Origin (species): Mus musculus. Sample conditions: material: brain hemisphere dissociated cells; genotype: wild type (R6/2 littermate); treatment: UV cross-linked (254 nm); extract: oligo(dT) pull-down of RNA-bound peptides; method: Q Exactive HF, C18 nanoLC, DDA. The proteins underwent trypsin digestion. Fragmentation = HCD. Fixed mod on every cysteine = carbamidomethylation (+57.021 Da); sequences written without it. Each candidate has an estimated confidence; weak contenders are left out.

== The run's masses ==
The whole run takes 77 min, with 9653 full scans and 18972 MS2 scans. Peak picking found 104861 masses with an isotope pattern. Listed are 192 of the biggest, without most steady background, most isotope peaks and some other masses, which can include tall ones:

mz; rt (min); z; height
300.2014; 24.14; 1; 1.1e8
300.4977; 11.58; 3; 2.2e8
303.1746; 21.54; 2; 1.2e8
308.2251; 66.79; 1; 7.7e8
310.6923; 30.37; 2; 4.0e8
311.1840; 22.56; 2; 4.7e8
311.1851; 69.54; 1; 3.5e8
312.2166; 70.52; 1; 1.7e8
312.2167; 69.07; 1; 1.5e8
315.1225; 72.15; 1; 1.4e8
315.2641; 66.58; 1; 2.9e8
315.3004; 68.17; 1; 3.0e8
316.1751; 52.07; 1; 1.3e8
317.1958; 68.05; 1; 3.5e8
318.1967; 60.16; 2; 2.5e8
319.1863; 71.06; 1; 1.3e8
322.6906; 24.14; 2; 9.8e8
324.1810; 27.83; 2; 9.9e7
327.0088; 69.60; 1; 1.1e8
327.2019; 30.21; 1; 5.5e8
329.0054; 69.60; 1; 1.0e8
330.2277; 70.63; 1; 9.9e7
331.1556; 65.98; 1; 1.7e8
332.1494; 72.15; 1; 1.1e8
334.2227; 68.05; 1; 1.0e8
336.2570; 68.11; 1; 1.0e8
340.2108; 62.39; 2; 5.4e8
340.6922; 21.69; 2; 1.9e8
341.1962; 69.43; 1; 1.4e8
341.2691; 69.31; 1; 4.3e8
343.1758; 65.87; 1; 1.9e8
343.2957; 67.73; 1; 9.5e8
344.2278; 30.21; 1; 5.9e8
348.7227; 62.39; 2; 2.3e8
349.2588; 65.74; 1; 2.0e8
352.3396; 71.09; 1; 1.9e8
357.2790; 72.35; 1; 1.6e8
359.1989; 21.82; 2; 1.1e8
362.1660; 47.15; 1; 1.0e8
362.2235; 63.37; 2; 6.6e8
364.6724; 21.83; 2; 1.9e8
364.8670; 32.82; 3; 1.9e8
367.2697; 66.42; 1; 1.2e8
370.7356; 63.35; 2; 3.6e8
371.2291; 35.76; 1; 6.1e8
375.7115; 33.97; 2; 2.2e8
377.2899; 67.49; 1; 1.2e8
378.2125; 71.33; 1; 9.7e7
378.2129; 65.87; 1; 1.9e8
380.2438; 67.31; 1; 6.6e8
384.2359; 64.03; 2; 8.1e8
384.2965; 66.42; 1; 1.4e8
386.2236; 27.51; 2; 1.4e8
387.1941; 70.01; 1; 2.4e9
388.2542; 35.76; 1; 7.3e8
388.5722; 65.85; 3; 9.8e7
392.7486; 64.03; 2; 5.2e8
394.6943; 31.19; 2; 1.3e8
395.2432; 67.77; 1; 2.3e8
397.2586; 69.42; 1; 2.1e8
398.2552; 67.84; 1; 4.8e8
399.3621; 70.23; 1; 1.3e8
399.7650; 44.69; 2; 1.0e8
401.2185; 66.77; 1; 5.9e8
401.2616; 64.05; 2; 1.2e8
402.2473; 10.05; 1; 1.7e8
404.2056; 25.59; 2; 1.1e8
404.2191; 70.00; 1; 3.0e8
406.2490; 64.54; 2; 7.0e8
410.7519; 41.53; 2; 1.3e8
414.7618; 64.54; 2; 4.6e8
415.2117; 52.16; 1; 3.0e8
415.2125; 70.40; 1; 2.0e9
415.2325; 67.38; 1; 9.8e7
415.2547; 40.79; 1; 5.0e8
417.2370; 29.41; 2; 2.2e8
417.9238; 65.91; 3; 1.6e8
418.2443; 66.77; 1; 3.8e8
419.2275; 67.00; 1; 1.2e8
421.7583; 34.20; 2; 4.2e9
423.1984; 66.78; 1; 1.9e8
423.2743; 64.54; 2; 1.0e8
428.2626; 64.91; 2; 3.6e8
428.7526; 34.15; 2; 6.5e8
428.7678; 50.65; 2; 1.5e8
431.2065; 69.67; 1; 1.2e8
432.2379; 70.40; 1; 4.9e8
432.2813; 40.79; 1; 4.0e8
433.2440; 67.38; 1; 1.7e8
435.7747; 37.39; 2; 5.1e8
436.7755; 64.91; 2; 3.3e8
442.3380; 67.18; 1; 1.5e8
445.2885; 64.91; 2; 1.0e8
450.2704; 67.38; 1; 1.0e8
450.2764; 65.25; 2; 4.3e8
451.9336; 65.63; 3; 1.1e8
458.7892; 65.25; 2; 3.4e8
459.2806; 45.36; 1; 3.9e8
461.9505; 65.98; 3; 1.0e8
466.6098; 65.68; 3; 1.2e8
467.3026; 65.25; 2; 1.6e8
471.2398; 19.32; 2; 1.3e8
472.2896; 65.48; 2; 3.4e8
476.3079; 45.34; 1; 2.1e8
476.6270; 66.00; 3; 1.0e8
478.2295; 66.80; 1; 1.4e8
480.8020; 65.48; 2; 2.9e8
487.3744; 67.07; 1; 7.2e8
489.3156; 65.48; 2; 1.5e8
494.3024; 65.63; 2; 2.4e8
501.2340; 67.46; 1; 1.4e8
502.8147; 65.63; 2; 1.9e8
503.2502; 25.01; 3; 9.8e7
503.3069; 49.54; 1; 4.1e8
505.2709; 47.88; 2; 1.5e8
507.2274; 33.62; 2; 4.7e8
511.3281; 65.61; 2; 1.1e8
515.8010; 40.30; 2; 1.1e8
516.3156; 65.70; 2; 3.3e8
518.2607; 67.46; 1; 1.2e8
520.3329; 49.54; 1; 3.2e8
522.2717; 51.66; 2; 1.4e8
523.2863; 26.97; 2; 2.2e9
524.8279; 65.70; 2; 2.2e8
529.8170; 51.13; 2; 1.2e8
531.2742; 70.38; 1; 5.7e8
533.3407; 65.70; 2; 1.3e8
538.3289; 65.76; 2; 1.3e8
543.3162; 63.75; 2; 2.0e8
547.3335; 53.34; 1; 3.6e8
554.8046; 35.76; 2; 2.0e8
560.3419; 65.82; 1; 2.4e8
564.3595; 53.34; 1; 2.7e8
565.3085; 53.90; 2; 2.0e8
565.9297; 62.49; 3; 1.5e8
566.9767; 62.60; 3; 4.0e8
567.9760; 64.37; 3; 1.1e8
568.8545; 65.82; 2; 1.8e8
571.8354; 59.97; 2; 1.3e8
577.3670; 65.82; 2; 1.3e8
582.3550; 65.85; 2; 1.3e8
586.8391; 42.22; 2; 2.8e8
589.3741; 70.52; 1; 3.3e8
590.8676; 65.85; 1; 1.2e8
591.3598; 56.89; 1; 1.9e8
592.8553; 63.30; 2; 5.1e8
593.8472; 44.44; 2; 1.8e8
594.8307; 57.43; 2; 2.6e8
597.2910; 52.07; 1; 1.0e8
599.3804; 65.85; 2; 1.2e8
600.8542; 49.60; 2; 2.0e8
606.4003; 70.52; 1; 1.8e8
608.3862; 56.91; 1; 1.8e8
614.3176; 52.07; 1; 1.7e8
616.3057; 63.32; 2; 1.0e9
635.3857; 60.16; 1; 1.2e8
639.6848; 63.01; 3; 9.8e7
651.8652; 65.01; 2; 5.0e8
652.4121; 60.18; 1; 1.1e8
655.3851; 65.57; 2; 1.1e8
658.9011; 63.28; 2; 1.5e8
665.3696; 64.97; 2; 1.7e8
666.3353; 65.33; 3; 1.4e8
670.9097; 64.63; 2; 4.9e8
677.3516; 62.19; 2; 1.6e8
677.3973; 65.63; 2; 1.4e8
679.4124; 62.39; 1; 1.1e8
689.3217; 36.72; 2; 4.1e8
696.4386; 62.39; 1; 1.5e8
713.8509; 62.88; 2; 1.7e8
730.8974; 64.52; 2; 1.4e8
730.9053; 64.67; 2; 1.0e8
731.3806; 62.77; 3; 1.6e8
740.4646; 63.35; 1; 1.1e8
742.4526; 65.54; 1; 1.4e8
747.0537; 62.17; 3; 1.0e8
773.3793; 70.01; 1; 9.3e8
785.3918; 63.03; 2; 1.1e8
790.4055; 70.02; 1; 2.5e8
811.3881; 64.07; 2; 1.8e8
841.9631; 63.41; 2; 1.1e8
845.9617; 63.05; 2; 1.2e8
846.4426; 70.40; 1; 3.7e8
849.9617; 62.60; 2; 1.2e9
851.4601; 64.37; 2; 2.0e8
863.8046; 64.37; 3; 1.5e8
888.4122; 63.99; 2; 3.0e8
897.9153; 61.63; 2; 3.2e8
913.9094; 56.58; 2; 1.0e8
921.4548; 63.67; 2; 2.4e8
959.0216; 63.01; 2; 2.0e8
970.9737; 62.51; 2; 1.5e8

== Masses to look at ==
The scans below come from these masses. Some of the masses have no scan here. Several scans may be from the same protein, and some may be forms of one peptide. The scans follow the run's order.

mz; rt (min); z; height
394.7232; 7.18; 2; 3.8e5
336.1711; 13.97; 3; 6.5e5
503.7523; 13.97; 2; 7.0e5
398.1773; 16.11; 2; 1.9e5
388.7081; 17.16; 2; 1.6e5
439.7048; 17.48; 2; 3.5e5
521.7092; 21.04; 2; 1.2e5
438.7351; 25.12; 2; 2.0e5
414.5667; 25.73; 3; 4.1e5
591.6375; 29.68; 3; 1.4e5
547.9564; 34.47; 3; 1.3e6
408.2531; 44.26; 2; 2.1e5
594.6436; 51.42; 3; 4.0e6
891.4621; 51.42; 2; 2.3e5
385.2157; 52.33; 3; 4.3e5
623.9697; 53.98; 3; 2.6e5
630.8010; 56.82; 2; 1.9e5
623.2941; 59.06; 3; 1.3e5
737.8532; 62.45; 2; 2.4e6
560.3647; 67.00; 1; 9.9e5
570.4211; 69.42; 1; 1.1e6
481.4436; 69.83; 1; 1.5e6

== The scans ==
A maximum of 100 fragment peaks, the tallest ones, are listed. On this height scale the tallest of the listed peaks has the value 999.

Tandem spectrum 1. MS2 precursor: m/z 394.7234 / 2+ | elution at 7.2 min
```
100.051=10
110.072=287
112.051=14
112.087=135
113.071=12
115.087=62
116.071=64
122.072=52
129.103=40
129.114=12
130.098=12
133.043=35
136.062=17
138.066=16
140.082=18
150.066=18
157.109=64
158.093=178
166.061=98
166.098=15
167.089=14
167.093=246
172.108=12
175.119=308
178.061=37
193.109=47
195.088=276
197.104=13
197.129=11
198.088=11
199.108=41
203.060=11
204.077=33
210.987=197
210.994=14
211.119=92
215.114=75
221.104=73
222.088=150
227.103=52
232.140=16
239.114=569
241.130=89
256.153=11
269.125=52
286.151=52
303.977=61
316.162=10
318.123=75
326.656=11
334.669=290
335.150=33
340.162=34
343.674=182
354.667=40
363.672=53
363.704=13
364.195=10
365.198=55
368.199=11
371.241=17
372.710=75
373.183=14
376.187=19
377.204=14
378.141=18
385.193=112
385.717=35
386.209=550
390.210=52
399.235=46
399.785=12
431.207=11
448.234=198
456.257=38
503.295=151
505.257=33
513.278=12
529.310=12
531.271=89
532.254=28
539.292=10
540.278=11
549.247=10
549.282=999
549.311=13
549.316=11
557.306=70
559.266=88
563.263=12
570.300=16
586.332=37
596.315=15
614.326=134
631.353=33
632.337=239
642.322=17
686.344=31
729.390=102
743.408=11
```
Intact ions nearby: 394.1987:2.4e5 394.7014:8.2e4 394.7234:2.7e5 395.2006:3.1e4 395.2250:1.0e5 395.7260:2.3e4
Assignment: REIGTGR (prob. 99%)
From: La-related protein 4B (Larp4b, Q6A0A2)
Labelled peaks:
| m/z | ion |
|---|---|
| 112.087 | imm. R-NH3 |
| 129.114 | a1 |
| 157.109 | y1-H2O |
| 158.093 | y1-NH3 |
| 175.119 | y1 |
| 215.114 | y2-NH3 |
| 232.140 | y2 |
| 269.125 | b2-NH3 |
| 286.151 | b2 |
| 316.162 | y3-NH3 |
| 371.241 | a3 |
| 373.183 | y4-NH3 |
| 385.717 | parent-H2O^2 |
| 386.209 | parent-NH3^2 |
| 390.210 | y4 |
| 399.235 | b3 |
| 456.257 | b4 |
| 503.295 | y5 |
| 529.310 | a5 |
| 539.292 | b5-H2O |
| 540.278 | b5-NH3 |
| 557.306 | b5 |
| 586.332 | a6 |
| 596.315 | b6-H2O |
| 614.326 | b6 |
| 632.337 | y6 |

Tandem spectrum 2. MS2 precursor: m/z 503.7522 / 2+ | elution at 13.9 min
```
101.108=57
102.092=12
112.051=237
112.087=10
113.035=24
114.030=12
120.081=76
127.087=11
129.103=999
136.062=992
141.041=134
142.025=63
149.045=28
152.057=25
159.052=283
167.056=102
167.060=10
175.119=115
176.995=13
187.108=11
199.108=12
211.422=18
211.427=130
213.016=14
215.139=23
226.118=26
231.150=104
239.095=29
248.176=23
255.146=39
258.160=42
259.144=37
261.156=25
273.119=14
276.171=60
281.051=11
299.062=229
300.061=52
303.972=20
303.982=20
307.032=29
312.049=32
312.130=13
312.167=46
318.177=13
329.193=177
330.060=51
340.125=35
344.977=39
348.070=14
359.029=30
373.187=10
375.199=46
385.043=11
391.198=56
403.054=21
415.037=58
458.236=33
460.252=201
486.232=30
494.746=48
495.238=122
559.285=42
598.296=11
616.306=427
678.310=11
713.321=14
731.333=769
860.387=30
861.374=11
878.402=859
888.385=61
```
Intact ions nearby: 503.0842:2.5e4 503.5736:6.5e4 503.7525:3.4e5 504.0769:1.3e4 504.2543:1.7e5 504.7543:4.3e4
Assignment: KFDGTEGPR (prob. 99%)
From: La-related protein 1 (Larp1, Q6ZQ58)
Labelled peaks:
| m/z | ion |
|---|---|
| 101.108 | a1 |
| 112.087 | imm. R-NH3 |
| 120.081 | imm. F |
| 175.119 | y1 |
| 248.176 | a2 |
| 255.146 | y2-NH3 |
| 258.160 | b2-H2O |
| 259.144 | b2-NH3 |
| 276.171 | b2 |
| 312.167 | y3-NH3 |
| 329.193 | y3 |
| 373.187 | b3-H2O |
| 391.198 | b3 |
| 458.236 | y4 |
| 494.746 | parent-H2O^2 |
| 495.238 | parent-NH3^2 |
| 559.285 | y5 |
| 598.296 | y6-H2O |
| 616.306 | y6 |
| 678.310 | b6 |
| 713.321 | y7-H2O |
| 731.333 | y7 |
| 860.387 | y8-H2O |
| 861.374 | y8-NH3 |
| 878.402 | y8 |

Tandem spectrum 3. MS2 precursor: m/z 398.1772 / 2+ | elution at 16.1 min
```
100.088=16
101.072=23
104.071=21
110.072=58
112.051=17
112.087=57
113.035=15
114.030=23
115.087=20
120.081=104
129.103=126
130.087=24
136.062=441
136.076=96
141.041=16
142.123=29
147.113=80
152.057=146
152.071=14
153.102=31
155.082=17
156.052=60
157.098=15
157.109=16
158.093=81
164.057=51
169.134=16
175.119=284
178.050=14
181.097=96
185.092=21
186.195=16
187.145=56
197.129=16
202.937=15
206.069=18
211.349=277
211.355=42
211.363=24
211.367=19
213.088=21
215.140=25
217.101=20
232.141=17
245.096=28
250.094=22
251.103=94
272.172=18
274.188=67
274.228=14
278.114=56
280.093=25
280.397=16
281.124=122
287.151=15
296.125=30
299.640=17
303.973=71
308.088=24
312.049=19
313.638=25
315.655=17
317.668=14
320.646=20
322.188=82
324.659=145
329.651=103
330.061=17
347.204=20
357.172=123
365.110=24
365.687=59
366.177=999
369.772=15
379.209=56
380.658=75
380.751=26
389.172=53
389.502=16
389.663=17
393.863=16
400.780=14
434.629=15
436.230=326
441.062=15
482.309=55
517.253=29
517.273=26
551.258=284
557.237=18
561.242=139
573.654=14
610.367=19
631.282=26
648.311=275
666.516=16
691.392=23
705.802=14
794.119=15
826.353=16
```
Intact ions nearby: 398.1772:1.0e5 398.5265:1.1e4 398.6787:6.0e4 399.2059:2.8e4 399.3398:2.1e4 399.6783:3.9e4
Assignment: M[+15.9949]PDGGFR (prob. 99%)
From: a variant or close relative of Plasma membrane calcium-transporting ATPase 2 (Atp2b2, Q9R0K7)
Labelled peaks:
| m/z | ion |
|---|---|
| 112.087 | imm. R-NH3 |
| 120.081 | imm. F |
| 157.109 | y1-H2O |
| 158.093 | y1-NH3 |
| 175.119 | y1 |
| 181.097 | b2-CH4SO |
| 217.101 | a2 |
| 245.096 | b2 |
| 296.125 | b3-CH4SO |
| 315.655 | y6-H2O^2 |
| 322.188 | y2 |
| 324.659 | y6^2 |
| 366.177 | parent-CH4SO^2 |
| 379.209 | y3 |
| 389.172 | parent-H2O^2 |
| 389.663 | parent-NH3^2 |
| 436.230 | y4 |
| 551.258 | y5 |
| 557.237 | b6-CH4SO |
| 631.282 | y6-NH3 |
| 648.311 | y6 |

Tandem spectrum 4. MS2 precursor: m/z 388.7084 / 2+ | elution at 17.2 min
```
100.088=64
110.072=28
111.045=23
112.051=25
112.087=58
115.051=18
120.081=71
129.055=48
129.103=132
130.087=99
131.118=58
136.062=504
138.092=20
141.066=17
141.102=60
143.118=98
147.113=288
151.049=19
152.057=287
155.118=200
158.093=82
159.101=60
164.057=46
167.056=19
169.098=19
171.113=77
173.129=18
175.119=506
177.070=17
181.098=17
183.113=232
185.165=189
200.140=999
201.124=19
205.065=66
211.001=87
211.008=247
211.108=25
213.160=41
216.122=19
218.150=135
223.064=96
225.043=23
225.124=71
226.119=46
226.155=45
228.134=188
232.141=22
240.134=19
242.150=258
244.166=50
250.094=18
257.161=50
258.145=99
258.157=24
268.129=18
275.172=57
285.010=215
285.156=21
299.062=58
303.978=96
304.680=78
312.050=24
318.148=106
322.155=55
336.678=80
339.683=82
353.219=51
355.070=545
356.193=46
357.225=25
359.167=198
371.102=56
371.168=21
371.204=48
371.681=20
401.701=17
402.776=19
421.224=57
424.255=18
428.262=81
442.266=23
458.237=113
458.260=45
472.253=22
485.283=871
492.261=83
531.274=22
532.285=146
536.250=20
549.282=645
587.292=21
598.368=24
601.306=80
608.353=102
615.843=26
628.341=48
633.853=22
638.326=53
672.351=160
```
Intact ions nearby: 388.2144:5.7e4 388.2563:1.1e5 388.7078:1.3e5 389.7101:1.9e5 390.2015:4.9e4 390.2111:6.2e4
Assignment: NLGAVM[+15.9949]R (prob. 99%)
From: rRNA methyltransferase 1, mitochondrial (Mrm1, Q99J25)
Labelled peaks:
| m/z | ion |
|---|---|
| 112.087 | imm. R-NH3 |
| 158.093 | y1-NH3 |
| 175.119 | y1 |
| 200.140 | a2 |
| 211.108 | b2-NH3 |
| 228.134 | b2 |
| 242.150 | int. LGA |
| 257.161 | a3 |
| 258.157 | y2-CH4SO |
| 268.129 | b3-NH3 |
| 285.156 | b3 |
| 318.148 | int. AVM[+15.9949] |
| 322.155 | y2 |
| 356.193 | b4 |
| 357.225 | y3-CH4SO |
| 421.224 | y3 |
| 428.262 | y4-CH4SO |
| 485.283 | y5-CH4SO |
| 492.261 | y4 |
| 549.282 | y5 |
| 598.368 | y6-CH4SO |

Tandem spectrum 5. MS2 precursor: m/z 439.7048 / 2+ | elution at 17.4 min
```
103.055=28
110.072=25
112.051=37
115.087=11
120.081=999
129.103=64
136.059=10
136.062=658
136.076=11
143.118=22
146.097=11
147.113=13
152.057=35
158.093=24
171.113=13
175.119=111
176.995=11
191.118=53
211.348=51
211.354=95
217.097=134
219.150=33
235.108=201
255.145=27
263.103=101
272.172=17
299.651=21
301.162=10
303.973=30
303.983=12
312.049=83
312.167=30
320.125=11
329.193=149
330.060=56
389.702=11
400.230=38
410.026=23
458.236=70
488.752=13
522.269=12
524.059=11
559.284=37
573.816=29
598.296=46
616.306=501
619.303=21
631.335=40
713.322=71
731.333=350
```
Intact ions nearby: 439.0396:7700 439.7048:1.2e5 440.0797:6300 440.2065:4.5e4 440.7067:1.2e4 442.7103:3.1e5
Against scan 2, the neutral mass is about 128.09 Da lighter. The peaks in common include scan 2's y1, y3, y4, y5, y6 and y7. Moved by the same mass: scan 2's b3 to 263.103 (b2 here).
Assignment: FDGTEGPR (prob. 99%)
From: La-related protein 1 (Larp1, Q6ZQ58)
Labelled peaks:
| m/z | ion |
|---|---|
| 120.081 | imm. F |
| 158.093 | y1-NH3 |
| 175.119 | y1 |
| 235.108 | a2 |
| 255.145 | y2-NH3 |
| 263.103 | b2 |
| 272.172 | y2 |
| 299.651 | y6-H2O^2 |
| 312.167 | y3-NH3 |
| 320.125 | b3 |
| 329.193 | y3 |
| 458.236 | y4 |
| 559.284 | y5 |
| 598.296 | y6-H2O |
| 616.306 | y6 |
| 713.322 | y7-H2O |
| 731.333 | y7 |

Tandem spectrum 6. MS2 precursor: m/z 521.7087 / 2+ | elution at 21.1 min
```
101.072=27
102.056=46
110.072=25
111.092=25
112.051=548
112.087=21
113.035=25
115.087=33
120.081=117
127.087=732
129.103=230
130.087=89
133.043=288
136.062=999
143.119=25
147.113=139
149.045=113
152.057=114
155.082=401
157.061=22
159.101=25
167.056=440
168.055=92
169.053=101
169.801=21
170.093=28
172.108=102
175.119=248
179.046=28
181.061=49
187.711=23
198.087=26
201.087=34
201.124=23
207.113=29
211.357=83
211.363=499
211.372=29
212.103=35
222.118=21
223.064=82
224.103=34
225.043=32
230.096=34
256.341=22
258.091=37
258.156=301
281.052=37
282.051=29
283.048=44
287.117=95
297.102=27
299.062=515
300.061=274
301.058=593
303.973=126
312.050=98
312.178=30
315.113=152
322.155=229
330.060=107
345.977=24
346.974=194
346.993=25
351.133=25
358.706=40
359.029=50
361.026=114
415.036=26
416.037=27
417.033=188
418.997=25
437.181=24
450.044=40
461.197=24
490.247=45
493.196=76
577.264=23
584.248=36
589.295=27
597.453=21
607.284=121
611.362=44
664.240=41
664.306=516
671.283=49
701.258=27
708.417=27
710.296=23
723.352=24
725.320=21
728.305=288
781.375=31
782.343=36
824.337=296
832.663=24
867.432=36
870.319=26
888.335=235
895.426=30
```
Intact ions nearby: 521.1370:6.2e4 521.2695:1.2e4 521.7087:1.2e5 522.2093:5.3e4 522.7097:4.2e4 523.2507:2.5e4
Assignment: GPCGSFDM[+15.9949]R (prob. 99%)
From: ATP-dependent RNA helicase DHX30 (Dhx30, Q99PU8)
Labelled peaks:
| m/z | ion |
|---|---|
| 112.087 | imm. R-NH3 |
| 120.081 | imm. F |
| 127.087 | a2 |
| 133.043 | imm. C(cam) |
| 155.082 | b2 |
| 175.119 | y1 |
| 258.156 | y2-CH4SO |
| 287.117 | a3 |
| 297.102 | b3-H2O |
| 315.113 | b3 |
| 322.155 | y2 |
| 437.181 | y3 |
| 461.197 | y8-CH4SO^2 |
| 493.196 | y8^2 |
| 584.248 | y4 |
| 607.284 | y5-CH4SO |
| 664.240 | int. PCGSFD |
| 664.306 | y6-CH4SO |
| 671.283 | y5 |
| 710.296 | y6-H2O |
| 728.305 | y6 |
| 824.337 | y7-CH4SO |
| 870.319 | y7-H2O |
| 888.335 | y7 |

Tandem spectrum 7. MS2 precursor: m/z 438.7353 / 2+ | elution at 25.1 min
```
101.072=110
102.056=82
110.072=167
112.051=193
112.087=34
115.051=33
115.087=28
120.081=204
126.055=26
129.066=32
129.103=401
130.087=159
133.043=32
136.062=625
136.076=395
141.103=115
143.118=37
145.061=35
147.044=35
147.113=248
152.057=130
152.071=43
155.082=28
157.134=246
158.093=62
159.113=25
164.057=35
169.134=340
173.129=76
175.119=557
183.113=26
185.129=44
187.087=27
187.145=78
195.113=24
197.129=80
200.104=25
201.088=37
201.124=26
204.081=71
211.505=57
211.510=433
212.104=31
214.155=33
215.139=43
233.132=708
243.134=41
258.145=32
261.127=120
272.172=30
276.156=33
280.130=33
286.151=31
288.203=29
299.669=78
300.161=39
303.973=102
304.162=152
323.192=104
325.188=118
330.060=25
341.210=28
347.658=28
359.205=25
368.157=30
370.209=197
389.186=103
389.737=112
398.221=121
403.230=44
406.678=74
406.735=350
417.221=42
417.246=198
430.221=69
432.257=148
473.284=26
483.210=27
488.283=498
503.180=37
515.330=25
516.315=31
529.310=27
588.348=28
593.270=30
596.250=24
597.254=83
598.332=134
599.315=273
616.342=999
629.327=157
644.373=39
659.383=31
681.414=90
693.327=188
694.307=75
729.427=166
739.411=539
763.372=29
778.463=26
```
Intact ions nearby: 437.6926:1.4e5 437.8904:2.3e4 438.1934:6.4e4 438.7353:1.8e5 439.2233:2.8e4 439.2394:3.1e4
Assignment: M[+15.9949]LQALER (prob. 99%)
From: Protein SCAI (Scai, Q8C8N2)
Labelled peaks:
| m/z | ion |
|---|---|
| 101.072 | imm. Q |
| 102.056 | imm. E |
| 112.087 | imm. R-NH3 |
| 158.093 | y1-NH3 |
| 175.119 | y1 |
| 197.129 | b2-CH4SO |
| 233.132 | a2 |
| 261.127 | b2 |
| 286.151 | y2-H2O |
| 299.669 | y5-H2O^2 |
| 300.161 | y5-NH3^2 |
| 304.162 | y2 |
| 325.188 | b3-CH4SO |
| 389.186 | b3 |
| 406.735 | parent-CH4SO^2 |
| 417.246 | y3 |
| 430.221 | parent-NH3^2 |
| 488.283 | y4 |
| 598.332 | y5-H2O |
| 599.315 | y5-NH3 |
| 616.342 | y5 |
| 729.427 | y6 |

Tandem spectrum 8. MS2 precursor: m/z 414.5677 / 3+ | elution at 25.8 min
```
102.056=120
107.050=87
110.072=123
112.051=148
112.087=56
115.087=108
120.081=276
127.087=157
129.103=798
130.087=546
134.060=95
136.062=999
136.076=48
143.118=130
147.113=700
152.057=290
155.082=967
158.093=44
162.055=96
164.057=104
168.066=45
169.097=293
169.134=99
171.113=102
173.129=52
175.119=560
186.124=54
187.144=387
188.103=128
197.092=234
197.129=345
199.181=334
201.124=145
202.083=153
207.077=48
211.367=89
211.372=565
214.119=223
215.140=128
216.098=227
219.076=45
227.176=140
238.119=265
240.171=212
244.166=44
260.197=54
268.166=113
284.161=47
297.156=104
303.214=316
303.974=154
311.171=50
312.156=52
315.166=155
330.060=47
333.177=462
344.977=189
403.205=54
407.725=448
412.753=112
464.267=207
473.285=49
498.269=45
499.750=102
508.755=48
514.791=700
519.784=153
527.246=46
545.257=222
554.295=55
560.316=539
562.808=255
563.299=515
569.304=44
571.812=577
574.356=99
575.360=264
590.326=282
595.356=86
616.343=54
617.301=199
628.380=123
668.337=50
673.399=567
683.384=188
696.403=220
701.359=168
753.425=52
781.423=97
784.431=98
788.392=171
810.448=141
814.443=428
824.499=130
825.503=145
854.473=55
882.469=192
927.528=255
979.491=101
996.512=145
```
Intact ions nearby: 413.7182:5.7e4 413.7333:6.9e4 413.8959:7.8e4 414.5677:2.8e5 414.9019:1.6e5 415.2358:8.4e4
Assignment: VNTLIRPDGEK (prob. 99%)
From: Large ribosomal subunit protein uL23 (Rpl23a, P62751)
Labelled peaks:
| m/z | ion |
|---|---|
| 102.056 | imm. E |
| 112.087 | imm. R-NH3 |
| 129.103 | y1-H2O |
| 130.087 | y1-NH3 |
| 147.113 | y1 |
| 186.124 | a2 |
| 197.092 | b2-NH3 |
| 214.119 | b2 |
| 297.156 | b3-H2O |
| 315.166 | b3 |
| 333.177 | y3 |
| 407.725 | y7^2 |
| 464.267 | y8^2 |
| 514.791 | y9^2 |
| 527.246 | y5-H2O |
| 545.257 | y5 |
| 562.808 | y10-H2O^2 |
| 563.299 | y10-NH3^2 |
| 571.812 | y10^2 |
| 701.359 | y6 |
| 814.443 | y7 |
| 927.528 | y8 |

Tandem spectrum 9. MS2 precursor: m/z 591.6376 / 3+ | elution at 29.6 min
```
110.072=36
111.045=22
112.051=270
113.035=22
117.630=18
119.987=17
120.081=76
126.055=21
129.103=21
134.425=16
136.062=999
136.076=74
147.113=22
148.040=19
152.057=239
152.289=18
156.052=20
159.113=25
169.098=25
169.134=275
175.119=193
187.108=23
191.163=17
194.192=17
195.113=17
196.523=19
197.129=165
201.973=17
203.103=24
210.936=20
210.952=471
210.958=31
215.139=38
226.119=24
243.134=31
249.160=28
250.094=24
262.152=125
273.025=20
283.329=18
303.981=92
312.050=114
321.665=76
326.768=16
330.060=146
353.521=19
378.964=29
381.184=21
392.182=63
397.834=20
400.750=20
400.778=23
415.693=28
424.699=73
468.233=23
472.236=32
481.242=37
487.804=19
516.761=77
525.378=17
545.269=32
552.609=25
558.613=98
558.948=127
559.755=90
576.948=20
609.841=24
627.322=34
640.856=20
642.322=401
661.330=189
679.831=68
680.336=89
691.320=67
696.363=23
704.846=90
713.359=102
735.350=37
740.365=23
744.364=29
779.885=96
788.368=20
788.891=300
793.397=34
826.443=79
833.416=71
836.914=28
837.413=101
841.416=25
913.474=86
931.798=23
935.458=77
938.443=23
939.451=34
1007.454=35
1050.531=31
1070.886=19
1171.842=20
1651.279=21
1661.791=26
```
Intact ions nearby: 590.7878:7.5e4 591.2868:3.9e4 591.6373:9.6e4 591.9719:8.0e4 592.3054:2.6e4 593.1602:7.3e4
Assignment: VPPASPSSHSLAPPSGER (prob. 99%)
From: MAP/microtubule affinity-regulating kinase 4 (Mark4, Q8CIP4)
Labelled peaks:
| m/z | ion |
|---|---|
| 110.072 | imm. H |
| 169.134 | a2 |
| 175.119 | y1 |
| 197.129 | b2 |
| 321.665 | y6^2 |
| 516.761 | y10-H2O^2 |
| 545.269 | y5 |
| 558.613 | y17^3 |
| 558.948 | y17^3 13C |
| 642.322 | y6 |
| 661.330 | y13^2 |
| 704.846 | y14^2 |
| 713.359 | y7 |
| 740.365 | y15^2 |
| 779.885 | y16-H2O^2 |
| 788.891 | y16^2 |
| 826.443 | y8 |
| 837.413 | y17^2 |
| 913.474 | y9 |
| 1050.531 | y10 |

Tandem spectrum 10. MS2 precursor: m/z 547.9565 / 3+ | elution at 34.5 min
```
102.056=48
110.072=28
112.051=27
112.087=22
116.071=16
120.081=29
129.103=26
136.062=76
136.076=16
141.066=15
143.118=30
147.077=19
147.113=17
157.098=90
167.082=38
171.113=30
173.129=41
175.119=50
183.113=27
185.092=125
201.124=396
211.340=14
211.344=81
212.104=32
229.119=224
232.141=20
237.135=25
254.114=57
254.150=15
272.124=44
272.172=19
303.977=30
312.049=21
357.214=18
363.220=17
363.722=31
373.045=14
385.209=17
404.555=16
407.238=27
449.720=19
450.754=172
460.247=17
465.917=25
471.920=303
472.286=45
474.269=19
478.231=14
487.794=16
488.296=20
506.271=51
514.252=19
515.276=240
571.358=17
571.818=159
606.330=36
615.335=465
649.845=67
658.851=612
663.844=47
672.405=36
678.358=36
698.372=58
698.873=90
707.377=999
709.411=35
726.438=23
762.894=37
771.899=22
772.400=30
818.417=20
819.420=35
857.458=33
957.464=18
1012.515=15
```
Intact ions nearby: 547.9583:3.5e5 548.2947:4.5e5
Assignment: VEPSSLESSPGLGR[+14.0157]GR (prob. 80%)
From: La-related protein 4B (Larp4b, Q6A0A2), if the peptide is right
Labelled peaks:
| m/z | ion |
|---|---|
| 102.056 | imm. E |
| 112.087 | imm. R-NH3 |
| 143.118 | int. GL-CO |
| 157.098 | int. PS-CO |
| 167.082 | int. PS-H2O |
| 171.113 | int. GL |
| 175.119 | y1 |
| 185.092 | int. PS |
| 201.124 | a2 |
| 229.119 | b2 |
| 232.141 | y2 |
| 254.114 | int. PSS-H2O |
| 272.124 | int. PSS |
| 363.722 | y7^2 |
| 385.209 | int. PSSL |
| 407.238 | y8^2 |
| 450.754 | y9^2 |
| 471.920 | y14^3 |
| 506.271 | y10-H2O^2 |
| 514.252 | int. PSSLE |
| 515.276 | y10^2 |
| 571.818 | y11^2 |
| 606.330 | y12-H2O^2 |
| 615.335 | y12^2 |
| 649.845 | y13-H2O^2 |
| 658.851 | y13^2 |
| 698.372 | y14-H2O^2 |
| 698.873 | y14-H2O^2 13C |
| 707.377 | y14^2 |
| 709.411 | y7-NH3 |
| 726.438 | y7 |
| 762.894 | y15-H2O^2 |
| 771.899 | y15^2 |
| 772.400 | y15^2 13C |
| 1012.515 | y10-NH3 |

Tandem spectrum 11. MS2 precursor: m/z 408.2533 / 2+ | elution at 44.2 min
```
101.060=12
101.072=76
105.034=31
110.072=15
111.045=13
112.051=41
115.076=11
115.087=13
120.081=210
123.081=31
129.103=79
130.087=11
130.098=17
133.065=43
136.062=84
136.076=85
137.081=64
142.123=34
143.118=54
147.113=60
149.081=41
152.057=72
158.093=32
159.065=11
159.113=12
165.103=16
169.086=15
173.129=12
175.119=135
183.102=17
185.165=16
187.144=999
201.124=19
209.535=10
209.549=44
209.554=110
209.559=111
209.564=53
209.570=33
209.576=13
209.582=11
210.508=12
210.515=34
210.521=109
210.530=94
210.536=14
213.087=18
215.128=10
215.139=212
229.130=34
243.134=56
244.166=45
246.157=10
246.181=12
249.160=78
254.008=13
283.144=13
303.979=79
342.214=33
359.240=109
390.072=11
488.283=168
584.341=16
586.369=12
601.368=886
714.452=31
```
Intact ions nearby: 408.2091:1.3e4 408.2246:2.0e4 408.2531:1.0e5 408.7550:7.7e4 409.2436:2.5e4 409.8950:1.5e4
Assignment: TLLELAR (prob. 50%) or TILELAR (prob. 50%)
These differ only by I and L, which have the same mass.
From: Urocortin (Ucn, P81615) (or a close relative)
Labelled peaks (top candidate):
| m/z | ion |
|---|---|
| 158.093 | y1-NH3 |
| 175.119 | y1 |
| 187.144 | a2 |
| 215.139 | b2 |
| 229.130 | y2-NH3 |
| 243.134 | int. LE |
| 246.157 | y2 |
| 342.214 | y3-NH3 |
| 359.240 | y3 |
| 488.283 | y4 |
| 584.341 | y5-NH3 |
| 601.368 | y5 |
| 714.452 | y6 |

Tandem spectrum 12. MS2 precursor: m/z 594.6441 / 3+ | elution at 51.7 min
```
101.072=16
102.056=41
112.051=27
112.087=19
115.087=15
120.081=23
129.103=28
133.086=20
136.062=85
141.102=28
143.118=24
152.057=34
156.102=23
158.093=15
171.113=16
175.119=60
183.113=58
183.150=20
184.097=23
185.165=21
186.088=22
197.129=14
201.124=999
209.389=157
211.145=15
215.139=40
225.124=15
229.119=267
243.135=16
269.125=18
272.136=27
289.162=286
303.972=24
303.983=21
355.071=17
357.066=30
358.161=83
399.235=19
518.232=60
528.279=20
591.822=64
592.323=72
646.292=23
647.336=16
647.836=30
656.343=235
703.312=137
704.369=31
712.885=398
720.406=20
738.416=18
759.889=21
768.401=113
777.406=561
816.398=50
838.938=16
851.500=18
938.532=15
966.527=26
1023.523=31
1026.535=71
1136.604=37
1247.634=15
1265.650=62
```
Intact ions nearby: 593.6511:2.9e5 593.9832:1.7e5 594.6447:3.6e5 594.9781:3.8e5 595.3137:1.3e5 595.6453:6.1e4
Assignment: DLEIERPILGQNDNR (prob. 99%)
From: Protein NDRG3 (Ndrg3, Q9QYF9)
Labelled peaks:
| m/z | ion |
|---|---|
| 101.072 | imm. Q |
| 102.056 | imm. E |
| 112.087 | imm. R-NH3 |
| 143.118 | int. LG-CO |
| 158.093 | y1-NH3 |
| 171.113 | int. LG |
| 175.119 | y1 |
| 183.150 | int. PI-CO |
| 186.088 | int. GQ |
| 201.124 | a2 |
| 211.145 | int. PI |
| 215.139 | int. LE-CO |
| 225.124 | int. LE-H2O |
| 229.119 | b2 |
| 243.135 | int. LE |
| 272.136 | y2-NH3 |
| 289.162 | y2 |
| 358.161 | b3 |
| 399.235 | int. IER |
| 518.232 | y4 |
| 528.279 | int. EIER |
| 591.822 | y10^2 |
| 592.323 | y10^2 13C |
| 646.292 | y5 |
| 647.336 | y11-H2O^2 |
| 656.343 | y11^2 |
| 703.312 | y6 |
| 704.369 | y12-NH3^2 |
| 712.885 | y12^2 |
| 768.401 | y13-H2O^2 |
| 777.406 | y13^2 |
| 816.398 | y7 |
| 938.532 | a8 |
| 966.527 | b8 |
| 1026.535 | y9 |

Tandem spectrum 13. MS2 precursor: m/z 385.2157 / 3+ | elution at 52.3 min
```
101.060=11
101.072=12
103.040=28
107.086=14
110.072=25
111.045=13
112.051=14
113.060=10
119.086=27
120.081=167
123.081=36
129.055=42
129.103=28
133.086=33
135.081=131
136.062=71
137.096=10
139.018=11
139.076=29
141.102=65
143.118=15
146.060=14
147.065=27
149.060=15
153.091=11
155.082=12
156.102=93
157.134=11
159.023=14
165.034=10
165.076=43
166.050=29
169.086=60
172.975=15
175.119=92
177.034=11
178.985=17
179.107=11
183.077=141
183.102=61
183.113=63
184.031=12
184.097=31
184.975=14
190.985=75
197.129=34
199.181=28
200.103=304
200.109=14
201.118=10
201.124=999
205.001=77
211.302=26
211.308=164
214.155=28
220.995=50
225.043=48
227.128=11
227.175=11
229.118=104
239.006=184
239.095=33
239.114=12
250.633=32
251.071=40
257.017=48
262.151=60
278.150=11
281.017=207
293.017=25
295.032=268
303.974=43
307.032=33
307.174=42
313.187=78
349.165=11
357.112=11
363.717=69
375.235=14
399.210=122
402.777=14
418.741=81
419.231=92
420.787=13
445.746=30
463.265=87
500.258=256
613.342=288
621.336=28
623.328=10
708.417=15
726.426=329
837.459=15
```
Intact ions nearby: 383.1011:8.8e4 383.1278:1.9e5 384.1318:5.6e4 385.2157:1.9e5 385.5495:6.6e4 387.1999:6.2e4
Assignment: DIAQLLTHSR (prob. 99%)
From: Protein SCAI (Scai, Q8C8N2)
Labelled peaks:
| m/z | ion |
|---|---|
| 101.072 | imm. Q |
| 110.072 | imm. H |
| 175.119 | y1 |
| 199.181 | int. LL-CO |
| 200.103 | int. AQ |
| 200.109 | y3^2 |
| 201.124 | a2 |
| 227.175 | int. LL |
| 229.118 | b2 |
| 239.114 | int. TH |
| 250.633 | y4^2 |
| 262.151 | y2 |
| 307.174 | y5^2 |
| 313.187 | int. IAQ |
| 363.717 | y6^2 |
| 399.210 | y3 |
| 418.741 | y7-H2O^2 |
| 419.231 | y7-NH3^2 |
| 463.265 | y8^2 |
| 500.258 | y4 |
| 613.342 | y5 |
| 708.417 | y6-H2O |
| 726.426 | y6 |
| 837.459 | y7-NH3 |

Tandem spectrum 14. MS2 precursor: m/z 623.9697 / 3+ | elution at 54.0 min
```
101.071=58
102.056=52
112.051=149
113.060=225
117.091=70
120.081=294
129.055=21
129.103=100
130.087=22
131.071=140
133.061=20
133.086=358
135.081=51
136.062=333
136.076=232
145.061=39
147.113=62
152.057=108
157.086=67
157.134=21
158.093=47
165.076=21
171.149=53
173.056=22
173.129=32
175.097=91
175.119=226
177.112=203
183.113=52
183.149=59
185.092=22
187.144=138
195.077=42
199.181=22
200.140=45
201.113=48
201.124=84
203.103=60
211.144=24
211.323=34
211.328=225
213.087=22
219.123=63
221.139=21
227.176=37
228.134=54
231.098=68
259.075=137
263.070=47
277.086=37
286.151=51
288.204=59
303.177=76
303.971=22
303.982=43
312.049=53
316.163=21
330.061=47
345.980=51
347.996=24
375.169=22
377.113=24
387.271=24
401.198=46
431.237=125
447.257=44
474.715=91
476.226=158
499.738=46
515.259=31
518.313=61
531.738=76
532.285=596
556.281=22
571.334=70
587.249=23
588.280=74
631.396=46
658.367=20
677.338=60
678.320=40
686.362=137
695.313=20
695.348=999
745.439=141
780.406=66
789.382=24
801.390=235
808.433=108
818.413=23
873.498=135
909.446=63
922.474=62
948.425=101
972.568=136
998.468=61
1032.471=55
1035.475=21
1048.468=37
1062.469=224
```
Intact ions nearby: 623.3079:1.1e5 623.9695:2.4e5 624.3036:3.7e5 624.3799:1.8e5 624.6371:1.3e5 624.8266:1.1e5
Assignment: N[+0.9840]GFRPLDM[+15.9949]NLYTQQR (prob. 98%)
From: La-related protein 4B (Larp4b, Q6A0A2)
Labelled peaks:
| m/z | ion |
|---|---|
| 101.071 | imm. Q |
| 120.081 | imm. F |
| 136.076 | imm. Y |
| 145.061 | a2 |
| 158.093 | y1-NH3 |
| 173.056 | b2 |
| 175.119 | y1 |
| 183.149 | int. PL-CO |
| 200.140 | int. NL-CO |
| 211.144 | int. PL |
| 228.134 | int. NL |
| 263.070 | int. DM[+15.9949] |
| 286.151 | y2-NH3 |
| 303.177 | y2 |
| 375.169 | int. M[+15.9949]NL |
| 377.113 | int. DM[+15.9949]N |
| 401.198 | b7^2 |
| 431.237 | y3 |
| 474.715 | b8^2 |
| 476.226 | b4 |
| 515.259 | y4-NH3 |
| 531.738 | b9^2 |
| 532.285 | y4 |
| 587.249 | int. PLDM[+15.9949]N |
| 588.280 | b10^2 |
| 658.367 | a6 |
| 677.338 | y5-H2O |
| 678.320 | y5-NH3 |
| 686.362 | b6 |
| 695.348 | y5 |
| 801.390 | b7 |
| 808.433 | y6 |
| 922.474 | y7 |
| 948.425 | b8 |
| 998.468 | b9-CH4SO |
| 1062.469 | b9 |

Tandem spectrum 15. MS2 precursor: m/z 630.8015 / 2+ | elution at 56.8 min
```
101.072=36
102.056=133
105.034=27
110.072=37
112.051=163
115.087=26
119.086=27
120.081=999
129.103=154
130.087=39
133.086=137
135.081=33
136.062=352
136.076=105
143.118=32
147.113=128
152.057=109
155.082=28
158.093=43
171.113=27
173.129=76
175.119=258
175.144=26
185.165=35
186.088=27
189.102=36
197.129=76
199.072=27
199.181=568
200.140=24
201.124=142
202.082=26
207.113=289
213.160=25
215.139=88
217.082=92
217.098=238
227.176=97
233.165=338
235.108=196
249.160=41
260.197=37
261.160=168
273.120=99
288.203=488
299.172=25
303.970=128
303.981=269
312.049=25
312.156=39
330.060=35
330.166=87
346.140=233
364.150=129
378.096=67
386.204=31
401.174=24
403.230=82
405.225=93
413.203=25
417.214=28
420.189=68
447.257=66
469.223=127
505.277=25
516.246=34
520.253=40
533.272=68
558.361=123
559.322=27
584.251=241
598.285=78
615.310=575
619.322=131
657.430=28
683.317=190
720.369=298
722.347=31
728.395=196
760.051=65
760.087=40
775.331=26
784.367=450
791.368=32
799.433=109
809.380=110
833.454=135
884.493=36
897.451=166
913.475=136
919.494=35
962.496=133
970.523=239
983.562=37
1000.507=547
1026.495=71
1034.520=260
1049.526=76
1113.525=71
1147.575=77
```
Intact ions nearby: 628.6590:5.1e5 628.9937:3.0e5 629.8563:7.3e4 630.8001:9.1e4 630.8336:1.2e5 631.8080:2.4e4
Assignment: FSELTVDM[+15.9949]FR (prob. 99%)
From: Protein SCAI (Scai, Q8C8N2)
Labelled peaks:
| m/z | ion |
|---|---|
| 102.056 | imm. E |
| 120.081 | imm. F |
| 158.093 | y1-NH3 |
| 175.119 | y1 |
| 207.113 | a2 |
| 217.098 | b2-H2O |
| 235.108 | b2 |
| 312.156 | int. SEL-H2O |
| 330.166 | int. SEL |
| 346.140 | b3-H2O |
| 364.150 | b3 |
| 405.225 | y3-CH4SO |
| 469.223 | y3 |
| 520.253 | y4-CH4SO |
| 584.251 | y4 |
| 619.322 | y5-CH4SO |
| 683.317 | y5 |
| 720.369 | y6-CH4SO |
| 784.367 | y6 |
| 833.454 | y7-CH4SO |
| 897.451 | y7 |
| 962.496 | y8-CH4SO |
| 1026.495 | y8 |
| 1049.526 | y9-CH4SO |
| 1113.525 | y9 |
Probable co-eluting peptide: IFSNALPDDLR, charge 2, m/z 630.83; its peaks: b2 261.160, y2 288.203, y3 403.230, b5 533.272, y5 615.310, y6 728.395, y7 799.433, y8 913.475, y9 1000.507, y10 1147.575

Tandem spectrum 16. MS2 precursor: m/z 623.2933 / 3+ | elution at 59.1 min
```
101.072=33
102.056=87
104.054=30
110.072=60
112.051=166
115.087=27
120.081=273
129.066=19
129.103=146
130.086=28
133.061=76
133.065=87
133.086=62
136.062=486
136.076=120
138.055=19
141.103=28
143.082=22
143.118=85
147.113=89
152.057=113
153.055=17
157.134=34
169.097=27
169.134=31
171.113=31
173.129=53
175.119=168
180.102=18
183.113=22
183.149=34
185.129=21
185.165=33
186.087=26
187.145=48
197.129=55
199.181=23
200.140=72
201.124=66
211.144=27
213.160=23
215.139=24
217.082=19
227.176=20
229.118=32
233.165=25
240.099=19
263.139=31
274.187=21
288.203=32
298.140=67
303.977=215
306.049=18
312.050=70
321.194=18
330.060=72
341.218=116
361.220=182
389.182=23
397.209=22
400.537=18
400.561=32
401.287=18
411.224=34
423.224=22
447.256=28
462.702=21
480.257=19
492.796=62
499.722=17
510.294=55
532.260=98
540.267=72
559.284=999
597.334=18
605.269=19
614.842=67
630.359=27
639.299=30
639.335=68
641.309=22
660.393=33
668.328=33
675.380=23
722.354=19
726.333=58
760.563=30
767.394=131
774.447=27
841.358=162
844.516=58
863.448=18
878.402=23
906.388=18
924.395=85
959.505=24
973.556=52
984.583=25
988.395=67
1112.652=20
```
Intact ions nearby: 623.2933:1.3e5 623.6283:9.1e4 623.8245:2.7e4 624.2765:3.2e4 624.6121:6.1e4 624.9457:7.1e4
Assignment: VPAELEQIM[+15.9949]DSDTFEK (prob. 99%)
From: CAAX prenyl protease 1 homolog (Zmpste24, Q80W54)
Labelled peaks:
| m/z | ion |
|---|---|
| 101.072 | imm. Q |
| 102.056 | imm. E |
| 104.054 | imm. M |
| 120.081 | imm. F |
| 129.103 | y1-H2O |
| 130.086 | y1-NH3 |
| 147.113 | y1 |
| 169.134 | a2 |
| 197.129 | b2 |
| 397.209 | b4 |
| 423.224 | y3 |
| 510.294 | b5 |
| 639.299 | y5 |
| 639.335 | b6 |
| 726.333 | y6 |
| 767.394 | b7 |
| 841.358 | y7 |
| 863.448 | b8-NH3 |
| 924.395 | y8-CH4SO |
| 988.395 | y8 |

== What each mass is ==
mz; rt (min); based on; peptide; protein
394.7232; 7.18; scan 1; REIGTGR; Larp4b
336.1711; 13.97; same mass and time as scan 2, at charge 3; KFDGTEGPR; Larp1
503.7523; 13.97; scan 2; KFDGTEGPR; Larp1
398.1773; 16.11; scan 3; M[+15.9949]PDGGFR; a variant or close relative of Atp2b2
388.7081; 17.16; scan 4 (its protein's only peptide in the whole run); NLGAVM[+15.9949]R; Mrm1 (rests on one peptide)
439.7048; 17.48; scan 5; FDGTEGPR; Larp1
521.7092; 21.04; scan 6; GPCGSFDM[+15.9949]R; Dhx30
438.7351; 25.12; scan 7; M[+15.9949]LQALER; Scai
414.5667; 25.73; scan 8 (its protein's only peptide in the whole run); VNTLIRPDGEK; Rpl23a (rests on one peptide)
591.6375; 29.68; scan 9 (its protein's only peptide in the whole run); VPPASPSSHSLAPPSGER; Mark4 (rests on one peptide)
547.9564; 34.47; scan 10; VEPSSLESSPGLGR[+14.0157]GR (uncertain); Larp4b, if the peptide is right
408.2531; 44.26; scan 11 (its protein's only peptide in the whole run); TLLELAR (I or L uncertain); Ucn (or a close relative) (rests on one peptide)
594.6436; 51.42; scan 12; DLEIERPILGQNDNR; Ndrg3
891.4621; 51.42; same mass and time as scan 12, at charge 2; DLEIERPILGQNDNR; Ndrg3
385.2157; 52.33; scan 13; DIAQLLTHSR; Scai
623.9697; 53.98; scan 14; N[+0.9840]GFRPLDM[+15.9949]NLYTQQR; Larp4b
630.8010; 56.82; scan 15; FSELTVDM[+15.9949]FR; Scai
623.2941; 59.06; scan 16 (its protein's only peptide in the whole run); VPAELEQIM[+15.9949]DSDTFEK; Zmpste24 (rests on one peptide)
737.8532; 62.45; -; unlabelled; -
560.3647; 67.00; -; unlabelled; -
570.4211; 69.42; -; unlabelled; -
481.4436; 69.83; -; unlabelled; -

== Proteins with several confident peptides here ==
- Scans 1 and 14: 2 peptides of La-related protein 4B (Larp4b, Q6A0A2). These scans cover residues 324-338 and 475-481 of its 741 residues. Scan 10 may belong here too.
- Scans 2 and 5: 2 peptides of La-related protein 1 (Larp1, Q6ZQ58). These scans cover residues 342-350 of its 1072 residues.
- Scans 7, 13 and 15: 3 peptides of Protein SCAI (Scai, Q8C8N2). These scans cover residues 290-306 and 513-522 of its 606 residues.